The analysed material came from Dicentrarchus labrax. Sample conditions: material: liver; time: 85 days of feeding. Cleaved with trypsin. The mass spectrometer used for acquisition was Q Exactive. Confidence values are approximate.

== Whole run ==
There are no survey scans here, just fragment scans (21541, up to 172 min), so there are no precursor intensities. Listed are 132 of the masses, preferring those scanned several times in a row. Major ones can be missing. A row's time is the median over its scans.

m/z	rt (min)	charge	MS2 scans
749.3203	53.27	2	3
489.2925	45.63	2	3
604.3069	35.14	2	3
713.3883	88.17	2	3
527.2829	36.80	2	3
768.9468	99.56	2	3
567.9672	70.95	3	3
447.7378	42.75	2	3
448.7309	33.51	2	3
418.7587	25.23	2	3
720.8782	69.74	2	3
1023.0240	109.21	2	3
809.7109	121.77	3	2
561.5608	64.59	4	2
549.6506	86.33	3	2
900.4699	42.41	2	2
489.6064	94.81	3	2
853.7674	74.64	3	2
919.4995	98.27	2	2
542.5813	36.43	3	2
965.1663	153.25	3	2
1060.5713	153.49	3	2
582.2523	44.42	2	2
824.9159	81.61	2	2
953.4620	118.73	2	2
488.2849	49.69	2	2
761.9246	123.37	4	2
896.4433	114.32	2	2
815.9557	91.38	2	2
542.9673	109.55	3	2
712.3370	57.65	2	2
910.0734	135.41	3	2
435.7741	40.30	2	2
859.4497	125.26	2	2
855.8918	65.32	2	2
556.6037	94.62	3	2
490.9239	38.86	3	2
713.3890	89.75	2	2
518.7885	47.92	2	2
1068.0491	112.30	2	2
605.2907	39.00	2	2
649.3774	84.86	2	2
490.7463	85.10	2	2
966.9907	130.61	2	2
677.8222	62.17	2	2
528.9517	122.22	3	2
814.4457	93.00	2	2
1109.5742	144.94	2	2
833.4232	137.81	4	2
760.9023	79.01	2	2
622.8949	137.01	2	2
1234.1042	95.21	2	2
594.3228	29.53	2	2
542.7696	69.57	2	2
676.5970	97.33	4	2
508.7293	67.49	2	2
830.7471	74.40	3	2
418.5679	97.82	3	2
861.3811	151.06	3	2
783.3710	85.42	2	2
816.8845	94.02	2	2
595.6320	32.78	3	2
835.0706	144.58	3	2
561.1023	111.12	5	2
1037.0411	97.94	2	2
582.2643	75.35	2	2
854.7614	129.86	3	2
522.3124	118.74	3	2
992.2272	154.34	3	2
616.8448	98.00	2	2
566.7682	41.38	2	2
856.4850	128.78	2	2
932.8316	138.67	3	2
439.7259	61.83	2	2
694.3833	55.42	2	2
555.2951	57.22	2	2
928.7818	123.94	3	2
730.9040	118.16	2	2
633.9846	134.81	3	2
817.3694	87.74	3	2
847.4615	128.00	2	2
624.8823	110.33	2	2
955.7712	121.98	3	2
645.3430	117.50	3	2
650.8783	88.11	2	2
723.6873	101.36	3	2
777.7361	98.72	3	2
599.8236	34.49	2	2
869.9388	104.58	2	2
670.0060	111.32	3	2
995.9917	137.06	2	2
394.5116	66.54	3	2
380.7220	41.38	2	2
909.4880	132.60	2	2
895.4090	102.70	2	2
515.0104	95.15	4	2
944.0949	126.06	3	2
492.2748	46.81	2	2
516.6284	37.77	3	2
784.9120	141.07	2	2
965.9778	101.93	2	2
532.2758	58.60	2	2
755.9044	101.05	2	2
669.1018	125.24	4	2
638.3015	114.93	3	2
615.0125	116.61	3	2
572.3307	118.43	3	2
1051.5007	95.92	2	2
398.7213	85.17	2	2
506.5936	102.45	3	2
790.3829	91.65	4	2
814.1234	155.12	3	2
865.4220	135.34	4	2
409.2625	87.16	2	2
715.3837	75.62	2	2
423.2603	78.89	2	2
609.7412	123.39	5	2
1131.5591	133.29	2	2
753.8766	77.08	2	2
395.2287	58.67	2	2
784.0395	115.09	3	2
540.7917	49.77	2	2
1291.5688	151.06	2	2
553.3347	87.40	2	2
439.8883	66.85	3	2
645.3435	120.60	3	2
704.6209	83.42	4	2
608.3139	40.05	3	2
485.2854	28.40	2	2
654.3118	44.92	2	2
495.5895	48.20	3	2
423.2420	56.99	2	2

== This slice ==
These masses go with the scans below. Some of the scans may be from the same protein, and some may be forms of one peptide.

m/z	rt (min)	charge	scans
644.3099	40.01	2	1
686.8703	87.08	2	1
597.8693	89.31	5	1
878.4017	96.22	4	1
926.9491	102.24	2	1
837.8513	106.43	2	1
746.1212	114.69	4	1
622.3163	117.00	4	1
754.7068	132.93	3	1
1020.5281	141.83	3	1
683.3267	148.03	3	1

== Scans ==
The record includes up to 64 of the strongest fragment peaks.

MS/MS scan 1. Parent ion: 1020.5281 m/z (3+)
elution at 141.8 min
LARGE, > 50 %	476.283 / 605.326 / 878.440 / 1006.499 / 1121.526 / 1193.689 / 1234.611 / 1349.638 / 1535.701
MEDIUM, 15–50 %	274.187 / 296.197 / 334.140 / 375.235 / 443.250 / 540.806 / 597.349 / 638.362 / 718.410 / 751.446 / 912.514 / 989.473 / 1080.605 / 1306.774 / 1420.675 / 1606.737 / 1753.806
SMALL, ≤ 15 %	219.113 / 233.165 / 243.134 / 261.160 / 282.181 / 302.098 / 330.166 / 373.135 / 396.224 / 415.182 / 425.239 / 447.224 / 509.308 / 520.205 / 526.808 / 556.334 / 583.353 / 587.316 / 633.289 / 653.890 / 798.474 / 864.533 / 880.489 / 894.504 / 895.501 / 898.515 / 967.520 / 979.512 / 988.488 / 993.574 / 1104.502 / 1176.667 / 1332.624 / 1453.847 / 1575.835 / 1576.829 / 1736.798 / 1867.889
Proposed sequence: LSLELGGKNPALIFADADLDQC[Carbamidomethyl]IETTVR - 99%
Source protein: 2-aminomuconic semialdehyde dehydrogenase (aldh8a1, A0A8C4E694)
Ion assignments:
274.187: y2 +VR
375.235: y3 +T
476.283: y4 +T
605.326: y5 +E
718.410: y6 +I
878.440: y7 +C[Carbamidomethyl]
1006.499: y8 +Q
1121.526: y9 +D
1234.611: y10 +L
1349.638: y11 +D
1420.675: y12 +A
1535.701: y13 +D
1606.737: y14 +A
1753.806: y15 +F
443.250: b4
556.334: b5 +L
798.474: b8 +GGK
912.514: b9 +N
1080.605: b11 +PA
540.806: b11++
1193.689: b12 +L
597.349: b12++
1306.774: b13 +I
653.890: b13++
1453.847: b14 +F
587.316: y5-H2O
988.488: y8-H2O
989.473: y8-NH3
1104.502: y9-NH3
296.197: b3-H2O
425.239: b4-H2O
894.504: b9-H2O
1176.667: b12-NH3
219.113: int. FA
233.165: int. IF-CO
243.134: int. LE
261.160: int. IF
282.181: int. PAL
302.098: int. DAD
330.166: int. SLE
334.140: int. FAD
373.135: int. ADAD
396.224: int. NPAL
415.182: int. DADL
447.224: int. IFAD

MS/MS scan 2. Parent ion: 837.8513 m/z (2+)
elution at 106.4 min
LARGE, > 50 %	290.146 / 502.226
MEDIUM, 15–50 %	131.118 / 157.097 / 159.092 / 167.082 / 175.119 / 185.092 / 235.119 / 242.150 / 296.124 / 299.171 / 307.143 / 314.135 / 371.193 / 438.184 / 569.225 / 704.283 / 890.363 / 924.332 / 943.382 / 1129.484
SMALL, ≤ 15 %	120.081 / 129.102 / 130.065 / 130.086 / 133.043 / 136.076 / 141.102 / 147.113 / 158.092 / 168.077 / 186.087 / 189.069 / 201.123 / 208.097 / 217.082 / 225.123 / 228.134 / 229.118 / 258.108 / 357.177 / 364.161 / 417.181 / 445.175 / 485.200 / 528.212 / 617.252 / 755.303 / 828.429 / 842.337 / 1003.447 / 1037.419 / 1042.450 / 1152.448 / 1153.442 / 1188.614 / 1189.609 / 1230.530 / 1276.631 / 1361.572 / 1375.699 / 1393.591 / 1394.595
Proposed sequence: PSEMTSVTSWMMC[Carbamidomethyl]K - 99%
Source protein: 2-aminomuconic semialdehyde dehydrogenase (aldh8a1, A0A8C4E694)
Ion assignments:
147.113: y1 +K
307.143: y2 +C[Carbamidomethyl]
438.184: y3 +M
569.225: y4 +M
755.303: y5 +W
842.337: y6 +S
943.382: y7 +T
1042.450: y8 +V
1129.484: y9 +S
1230.530: y10 +T
1361.572: y11 +M
185.092: b2 +PS
314.135: b3 +E
445.175: b4 +M
129.102: y1-H2O
130.086: y1-NH3
167.082: b2-H2O
296.124: b3-H2O
528.212: b5-H2O
157.097: a2
417.181: a4
133.043: immonium C(cam)
159.092: immonium W

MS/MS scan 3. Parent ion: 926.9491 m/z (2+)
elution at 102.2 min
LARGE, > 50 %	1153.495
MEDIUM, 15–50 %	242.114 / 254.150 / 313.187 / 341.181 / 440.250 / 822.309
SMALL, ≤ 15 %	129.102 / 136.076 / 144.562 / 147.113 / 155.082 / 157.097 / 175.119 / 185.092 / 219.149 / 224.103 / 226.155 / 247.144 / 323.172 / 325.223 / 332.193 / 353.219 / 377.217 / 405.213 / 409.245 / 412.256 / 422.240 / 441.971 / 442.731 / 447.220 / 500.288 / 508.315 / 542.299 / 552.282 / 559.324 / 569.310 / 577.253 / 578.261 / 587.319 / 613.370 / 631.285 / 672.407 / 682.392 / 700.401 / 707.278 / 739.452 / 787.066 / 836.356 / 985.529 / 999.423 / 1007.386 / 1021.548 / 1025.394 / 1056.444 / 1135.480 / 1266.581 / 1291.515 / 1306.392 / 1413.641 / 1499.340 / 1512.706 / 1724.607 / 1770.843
Proposed sequence: SPGVVFLPGYGSNMN[Deamidated]GQK - 99%
Source protein: Palmitoyl-protein thioesterase ABHD10, mitochondrial (A0A8P4KE15)
Ion assignments:
147.113: y1 +K
332.193: y3 +GQ
447.220: y4 +N[Deamidated]
578.261: y5 +M
836.356: y8 +GSN
999.423: y9 +Y
1056.444: y10 +G
1153.495: y11 +P
577.253: y11++
1266.581: y12 +L
1413.641: y13 +F
1512.706: y14 +V
185.092: b2 +SP
242.114: b3 +G
341.181: b4 +V
440.250: b5 +V
587.319: b6 +F
700.401: b7 +L
129.102: y1-H2O
1135.480: y11-H2O
224.103: b3-H2O
323.172: b4-H2O
422.240: b5-H2O
569.310: b6-H2O
682.392: b7-H2O
157.097: a2
313.187: a4
412.256: a5
559.324: a6
672.407: a7
155.082: int. PG
219.149: int. VF-CO
247.144: int. VF
254.150: int. PGV
353.219: int. PGVV
500.288: int. PGVVF
613.370: int. PGVVFL
136.076: immonium Y

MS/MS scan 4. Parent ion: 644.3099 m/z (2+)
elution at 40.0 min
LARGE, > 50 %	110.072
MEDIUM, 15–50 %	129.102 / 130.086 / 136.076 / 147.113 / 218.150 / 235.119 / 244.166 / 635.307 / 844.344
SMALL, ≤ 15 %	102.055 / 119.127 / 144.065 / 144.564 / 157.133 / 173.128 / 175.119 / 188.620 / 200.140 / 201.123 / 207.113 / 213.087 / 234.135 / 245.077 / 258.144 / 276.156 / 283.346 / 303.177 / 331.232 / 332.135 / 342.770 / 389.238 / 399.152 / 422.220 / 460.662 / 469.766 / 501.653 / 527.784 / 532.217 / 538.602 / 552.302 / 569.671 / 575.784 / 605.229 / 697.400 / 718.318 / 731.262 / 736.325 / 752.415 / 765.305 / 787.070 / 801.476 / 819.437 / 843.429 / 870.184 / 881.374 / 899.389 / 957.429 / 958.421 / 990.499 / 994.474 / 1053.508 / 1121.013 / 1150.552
Proposed sequence: HPDADSLYLEK - 90%
Source protein: Tyrosine--tRNA ligase (yars1, A0A8C4F954)
Ion assignments:
147.113: y1 +K
276.156: y2 +E
389.238: y3 +L
552.302: y4 +Y
752.415: y6 +SL
1053.508: y9 +DAD
1150.552: y10 +P
575.784: y10++
235.119: b2 +HP
736.325: b7
899.389: b8 +Y
129.102: y1-H2O
130.086: y1-NH3
258.144: y2-H2O
332.135: b3-H2O
605.229: b6-H2O
718.318: b7-H2O
881.374: b8-H2O
635.307: precursor-H2O++
173.128: int. SL-CO
201.123: int. SL
213.087: int. PD
399.152: int. PDAD
102.055: immonium E
110.072: immonium H
136.076: immonium Y

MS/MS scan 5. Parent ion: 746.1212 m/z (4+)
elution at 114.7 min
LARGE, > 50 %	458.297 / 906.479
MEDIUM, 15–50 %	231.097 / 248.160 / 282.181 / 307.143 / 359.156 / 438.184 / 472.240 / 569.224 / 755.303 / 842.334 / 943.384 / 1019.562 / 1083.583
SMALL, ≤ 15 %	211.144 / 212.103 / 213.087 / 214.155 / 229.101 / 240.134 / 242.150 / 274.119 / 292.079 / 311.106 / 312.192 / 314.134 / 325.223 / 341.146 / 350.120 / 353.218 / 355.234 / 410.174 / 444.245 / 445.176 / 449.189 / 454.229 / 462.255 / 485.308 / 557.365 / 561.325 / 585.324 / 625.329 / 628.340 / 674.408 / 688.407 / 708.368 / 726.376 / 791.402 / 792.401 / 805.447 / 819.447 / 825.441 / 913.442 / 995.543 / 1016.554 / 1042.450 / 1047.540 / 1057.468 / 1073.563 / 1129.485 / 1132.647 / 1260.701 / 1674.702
Relative to scan 2, the neutral mass is about 1306.77 Da heavier. The peaks in common include that scan's y2, y3, y4, y5, y6, y7, y8 and y9.
Proposed sequence: IAPAIATGNTVVAKPSEMTSVTSWMMC[Carbamidomethyl]K - 90%
Source protein: 2-aminomuconic semialdehyde dehydrogenase (aldh8a1, A0A8C4E694)
Ion assignments:
307.143: y2 +C[Carbamidomethyl]K
438.184: y3 +M
569.224: y4 +M
755.303: y5 +W
842.334: y6 +S
943.384: y7 +T
1042.450: y8 +V
1129.485: y9 +S
1674.702: y14
282.181: b3 +IAP
353.218: b4 +A
325.223: a4
240.134: int. APA
314.134: int. PSE
445.176: int. PSEM

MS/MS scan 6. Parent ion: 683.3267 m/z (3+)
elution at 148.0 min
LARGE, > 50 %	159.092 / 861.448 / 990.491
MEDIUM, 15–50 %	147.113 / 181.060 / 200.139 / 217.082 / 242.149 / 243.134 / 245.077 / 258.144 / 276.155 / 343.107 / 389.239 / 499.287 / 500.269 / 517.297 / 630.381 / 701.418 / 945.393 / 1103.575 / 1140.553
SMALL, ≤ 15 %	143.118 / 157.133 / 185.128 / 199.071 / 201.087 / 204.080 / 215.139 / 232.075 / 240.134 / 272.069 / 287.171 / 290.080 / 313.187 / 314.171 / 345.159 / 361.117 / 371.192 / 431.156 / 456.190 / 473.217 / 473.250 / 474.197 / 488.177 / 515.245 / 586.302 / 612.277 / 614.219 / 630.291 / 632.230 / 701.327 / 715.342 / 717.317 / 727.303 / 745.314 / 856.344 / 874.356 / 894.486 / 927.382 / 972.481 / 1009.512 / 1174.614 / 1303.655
Proposed sequence: DEWGSGIEALEC[Carbamidomethyl]ALQLEK - 99%
Source protein: Ferritin (LOC127351862, A0A8C4I394)
Ion assignments:
147.113: y1 +K
276.155: y2 +E
389.239: y3 +L
517.297: y4 +Q
630.381: y5 +L
701.418: y6 +A
861.448: y7 +C[Carbamidomethyl]
990.491: y8 +E
1103.575: y9 +L
1174.614: y10 +A
1303.655: y11 +E
245.077: b2 +DE
431.156: b3 +W
488.177: b4 +G
632.230: b6 +SG
745.314: b7 +I
874.356: b8 +E
945.393: b9 +A
258.144: y2-H2O
499.287: y4-H2O
500.269: y4-NH3
972.481: y8-H2O
614.219: b6-H2O
727.303: b7-H2O
856.344: b8-H2O
927.382: b9-H2O
217.082: a2
717.317: a7
157.133: int. AL-CO
185.128: int. AL
201.087: int. EA
204.080: int. C[Carbamidomethyl]A-CO
215.139: int. IE-CO
232.075: int. C[Carbamidomethyl]A
242.149: int. LQ
243.134: int. IE
272.069: int. EC[Carbamidomethyl]-H2O
290.080: int. EC[Carbamidomethyl]
313.187: int. ALQ
314.171: int. IEA
343.107: int. EC[Carbamidomethyl]A-H2O
345.159: int. C[Carbamidomethyl]AL
361.117: int. EC[Carbamidomethyl]A
371.192: int. QLE
473.217: int. C[Carbamidomethyl]ALQ
159.092: immonium W

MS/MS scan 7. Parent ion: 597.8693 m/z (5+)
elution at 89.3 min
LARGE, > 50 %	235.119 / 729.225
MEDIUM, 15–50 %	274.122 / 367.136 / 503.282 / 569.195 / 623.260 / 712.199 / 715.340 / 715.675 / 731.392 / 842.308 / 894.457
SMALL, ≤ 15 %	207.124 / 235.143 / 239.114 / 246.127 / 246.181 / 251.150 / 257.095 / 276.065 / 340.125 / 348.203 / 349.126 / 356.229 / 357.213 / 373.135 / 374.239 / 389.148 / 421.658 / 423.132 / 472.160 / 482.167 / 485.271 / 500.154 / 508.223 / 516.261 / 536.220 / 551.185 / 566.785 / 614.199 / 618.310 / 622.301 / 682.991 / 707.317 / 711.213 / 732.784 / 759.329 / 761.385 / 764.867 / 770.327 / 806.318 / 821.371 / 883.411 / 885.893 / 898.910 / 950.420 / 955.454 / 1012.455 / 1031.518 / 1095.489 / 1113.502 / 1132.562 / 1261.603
Proposed sequence: LC[Carbamidomethyl]SDHNDPHLC[Carbamidomethyl]DFIETHYLDEQVK - 99%
Source protein: Ferritin (LOC127351862, A0A8C4I394)
Ion assignments:
246.181: y2 +VK
374.239: y3 +Q
503.282: y4 +E
618.310: y5 +D
731.392: y6 +L
894.457: y7 +Y
1031.518: y8 +H
516.261: y8++
1132.562: y9 +T
566.785: y9++
1261.603: y10 +E
761.385: y12++ +FI
898.910: y14++ +C[Carbamidomethyl]D
955.454: y15++ +L
682.991: y16+++ +H
715.340: y17+++ +P
274.122: b2 +LC[Carbamidomethyl]
842.308: b7
421.658: b7++
732.784: b12++
806.318: b13++ +F
356.229: y3-H2O
357.213: y3-NH3
485.271: y4-H2O
622.301: y10-H2O++
246.127: a2
340.125: int. SDH
348.203: int. PHL
367.136: int. DHN
373.135: int. DEQ
389.148: int. LC[Carbamidomethyl]D
423.132: int. C[Carbamidomethyl]DF
500.154: int. C[Carbamidomethyl]SDH
536.220: int. LC[Carbamidomethyl]DF
623.260: int. PHLC[Carbamidomethyl]D
770.327: int. PHLC[Carbamidomethyl]DF
715.675: y17+++ isotope

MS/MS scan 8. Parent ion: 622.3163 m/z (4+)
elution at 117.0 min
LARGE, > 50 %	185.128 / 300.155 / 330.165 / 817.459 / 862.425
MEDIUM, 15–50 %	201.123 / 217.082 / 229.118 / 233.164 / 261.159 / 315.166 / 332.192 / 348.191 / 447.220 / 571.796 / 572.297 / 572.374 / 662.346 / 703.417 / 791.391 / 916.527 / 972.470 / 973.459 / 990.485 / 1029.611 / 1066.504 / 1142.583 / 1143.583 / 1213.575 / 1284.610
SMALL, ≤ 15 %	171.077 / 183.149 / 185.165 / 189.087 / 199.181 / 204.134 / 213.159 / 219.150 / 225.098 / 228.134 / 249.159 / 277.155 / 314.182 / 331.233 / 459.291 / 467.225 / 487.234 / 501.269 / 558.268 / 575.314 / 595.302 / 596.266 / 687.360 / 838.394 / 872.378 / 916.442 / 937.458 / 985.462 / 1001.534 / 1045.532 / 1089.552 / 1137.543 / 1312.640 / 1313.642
Proposed sequence: LADLLESHLEEFVQAESKDQGK - 99%
Source protein: 2-aminomuconic semialdehyde dehydrogenase (aldh8a1, A0A8C4E694)
Ion assignments:
204.134: y2 +GK
332.192: y3 +Q
447.220: y4 +D
575.314: y5 +K
662.346: y6 +S
791.391: y7 +E
862.425: y8 +A
990.485: y9 +Q
1089.552: y10 +V
916.442: y16++
185.128: b2 +LA
300.155: b3 +D
314.182: y3-H2O
315.166: y3-NH3
972.470: y9-H2O
973.459: y9-NH3
487.234: y9-NH3++
330.165: int. LES
467.225: int. LESH

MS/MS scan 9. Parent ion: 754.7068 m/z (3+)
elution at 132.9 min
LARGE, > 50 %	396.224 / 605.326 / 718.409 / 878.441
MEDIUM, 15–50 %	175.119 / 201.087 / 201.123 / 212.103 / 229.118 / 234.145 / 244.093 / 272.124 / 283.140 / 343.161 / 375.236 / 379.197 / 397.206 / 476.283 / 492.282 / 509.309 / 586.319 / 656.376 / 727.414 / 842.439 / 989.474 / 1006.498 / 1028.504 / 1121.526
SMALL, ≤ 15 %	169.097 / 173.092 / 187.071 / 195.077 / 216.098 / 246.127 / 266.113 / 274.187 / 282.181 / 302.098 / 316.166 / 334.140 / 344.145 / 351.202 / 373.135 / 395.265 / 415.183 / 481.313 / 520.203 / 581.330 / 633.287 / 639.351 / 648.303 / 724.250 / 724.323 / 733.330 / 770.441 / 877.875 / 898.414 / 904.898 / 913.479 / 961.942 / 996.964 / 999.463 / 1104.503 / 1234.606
Relative to scan 1, this peptide measures about 797.46 Da lighter. The peaks in common include that scan's y3, y4, y5, y6, y7, y8, y9 and y10. Moved by the same mass: scan 1's b11 to 283.140 (b3 here), b12 to 396.224 (b4 here), b13 to 509.309 (b5 here), b14 to 656.376 (b6 here).
Proposed sequence: NPALIFADADLDQC[Carbamidomethyl]IETTVR - 99%
Source protein: 2-aminomuconic semialdehyde dehydrogenase (aldh8a1, A0A8C4E694)
Ion assignments:
175.119: y1 +R
274.187: y2 +V
375.236: y3 +T
476.283: y4 +T
605.326: y5 +E
718.409: y6 +I
878.441: y7 +C[Carbamidomethyl]
1006.498: y8 +Q
1121.526: y9 +D
1234.606: y10 +L
212.103: b2 +NP
283.140: b3 +A
396.224: b4 +L
509.309: b5 +I
656.376: b6 +F
727.414: b7 +A
842.439: b8 +D
913.479: b9 +A
1028.504: b10 +D
989.474: y8-NH3
1104.503: y9-NH3
195.077: b2-NH3
266.113: b3-NH3
379.197: b4-NH3
492.282: b5-NH3
639.351: b6-NH3
481.313: a5
169.097: int. PA
187.071: int. AD
201.123: int. TV
216.098: int. DQ-CO
229.118: int. DL
244.093: int. DQ
282.181: int. PAL
302.098: int. DAD
334.140: int. FAD
344.145: int. DLD
373.135: int. ADAD
395.265: int. PALI
415.183: int. DADL

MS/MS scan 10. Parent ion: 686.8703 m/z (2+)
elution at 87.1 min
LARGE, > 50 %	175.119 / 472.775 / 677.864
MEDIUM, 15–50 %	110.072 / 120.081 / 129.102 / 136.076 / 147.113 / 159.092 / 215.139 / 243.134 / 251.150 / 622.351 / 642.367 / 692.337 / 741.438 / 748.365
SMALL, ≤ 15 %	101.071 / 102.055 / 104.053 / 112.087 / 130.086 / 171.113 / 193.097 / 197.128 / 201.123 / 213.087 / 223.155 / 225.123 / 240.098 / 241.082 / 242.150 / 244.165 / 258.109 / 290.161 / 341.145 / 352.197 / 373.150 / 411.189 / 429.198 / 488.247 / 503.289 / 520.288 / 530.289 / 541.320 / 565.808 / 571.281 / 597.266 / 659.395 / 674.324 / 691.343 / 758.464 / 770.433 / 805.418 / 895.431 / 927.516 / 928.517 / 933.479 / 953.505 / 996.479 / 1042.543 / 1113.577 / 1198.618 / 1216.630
Proposed sequence: ELADWVTNLRR - 99%
Source protein: Ferritin (LOC127351862, A0A8C4I394)
Ion assignments:
175.119: y1 +R
659.395: y5
758.464: y6 +V
472.775: y7++ +W
530.289: y8++ +D
565.808: y9++ +A
622.351: y10++ +L
243.134: b2 +EL
429.198: b4 +AD
1198.618: b10
541.320: y4-NH3
642.367: y5-NH3
741.438: y6-NH3
927.516: y7-NH3
1042.543: y8-NH3
1113.577: y9-NH3
225.123: b2-H2O
411.189: b4-H2O
597.266: b5-H2O
102.055: a1
215.139: a2
677.864: precursor-H2O++
201.123: int. VT
373.150: int. ADW
112.087: immonium R-NH3
159.092: immonium W
928.517: y7-NH3 isotope

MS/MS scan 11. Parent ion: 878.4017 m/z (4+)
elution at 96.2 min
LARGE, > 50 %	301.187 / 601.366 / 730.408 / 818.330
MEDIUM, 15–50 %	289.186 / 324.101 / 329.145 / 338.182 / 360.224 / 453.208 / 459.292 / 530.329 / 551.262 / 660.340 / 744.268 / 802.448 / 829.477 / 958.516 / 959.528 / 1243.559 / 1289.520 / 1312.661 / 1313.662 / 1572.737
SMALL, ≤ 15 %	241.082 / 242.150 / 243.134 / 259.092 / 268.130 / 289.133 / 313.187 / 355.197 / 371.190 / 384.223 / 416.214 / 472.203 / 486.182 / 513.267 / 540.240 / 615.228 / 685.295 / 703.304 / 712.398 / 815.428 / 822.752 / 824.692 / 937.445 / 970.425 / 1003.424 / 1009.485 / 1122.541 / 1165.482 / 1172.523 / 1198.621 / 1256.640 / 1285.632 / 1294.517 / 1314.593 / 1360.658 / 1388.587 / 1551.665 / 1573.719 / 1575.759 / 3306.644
Proposed sequence: SHIDSYDPSTGEVYC[Carbamidomethyl]KVPDSGEEEVEAAVAAAK - 99%
Source protein: 2-aminomuconic semialdehyde dehydrogenase (aldh8a1, A0A8C4E694)
Ion assignments:
289.186: y3 +AAK
360.224: y4 +A
459.292: y5 +V
530.329: y6 +A
601.366: y7 +A
301.187: y7++
730.408: y8 +E
829.477: y9 +V
958.516: y10 +E
1360.658: y14
1572.737: y16 +PD
338.182: b3 +SHI
453.208: b4 +D
540.240: b5 +S
703.304: b6 +Y
818.330: b7 +D
1289.520: b12
1388.587: b13 +V
1551.665: b14 +Y
712.398: y8-H2O
685.295: b6-H2O
241.082: int. EE-H2O
242.150: int. AAV
259.092: int. EE
289.133: int. C[Carbamidomethyl]K
313.187: int. AAVA
324.101: int. YC[Carbamidomethyl]
371.190: int. VEAA
472.203: int. PSTGE
486.182: int. PDSGE
551.262: int. VYC[Carbamidomethyl]K
615.228: int. PDSGEE
959.528: y10 isotope

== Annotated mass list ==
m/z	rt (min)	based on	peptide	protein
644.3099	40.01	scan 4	HPDADSLYLEK	yars1
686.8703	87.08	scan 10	ELADWVTNLRR	Ferritin (A0A8C4I394)
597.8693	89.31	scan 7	LC[Carbamidomethyl]SDHNDPHLC[Carbamidomethyl]DFIETHYLDEQVK	Ferritin (A0A8C4I394)
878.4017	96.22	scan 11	SHIDSYDPSTGEVYC[Carbamidomethyl]KVPDSGEEEVEAAVAAAK	aldh8a1
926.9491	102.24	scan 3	SPGVVFLPGYGSNMN[Deamidated]GQK	Palmitoyl-protein thioesterase ABHD10, mitochondrial (A0A8P4KE15)
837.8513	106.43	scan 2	PSEMTSVTSWMMC[Carbamidomethyl]K	aldh8a1
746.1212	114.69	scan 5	IAPAIATGNTVVAKPSEMTSVTSWMMC[Carbamidomethyl]K	aldh8a1
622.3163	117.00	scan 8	LADLLESHLEEFVQAESKDQGK	aldh8a1
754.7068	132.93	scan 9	NPALIFADADLDQC[Carbamidomethyl]IETTVR	aldh8a1
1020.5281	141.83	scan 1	LSLELGGKNPALIFADADLDQC[Carbamidomethyl]IETTVR	aldh8a1
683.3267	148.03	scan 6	DEWGSGIEALEC[Carbamidomethyl]ALQLEK	Ferritin (A0A8C4I394)

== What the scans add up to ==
- Scans 1, 2, 5, 8, 9 and 11: 6 peptides of 2-aminomuconic semialdehyde dehydrogenase (aldh8a1, A0A8C4E694). These scans cover residues 22-54, 75-96, 164-191 and 249-276 of its 486 residues.
- Scans 6, 7 and 10: 3 peptides of Ferritin (LOC127351862, A0A8C4I394). These scans cover residues 89-106, 118-141 and 145-155 of its 178 residues.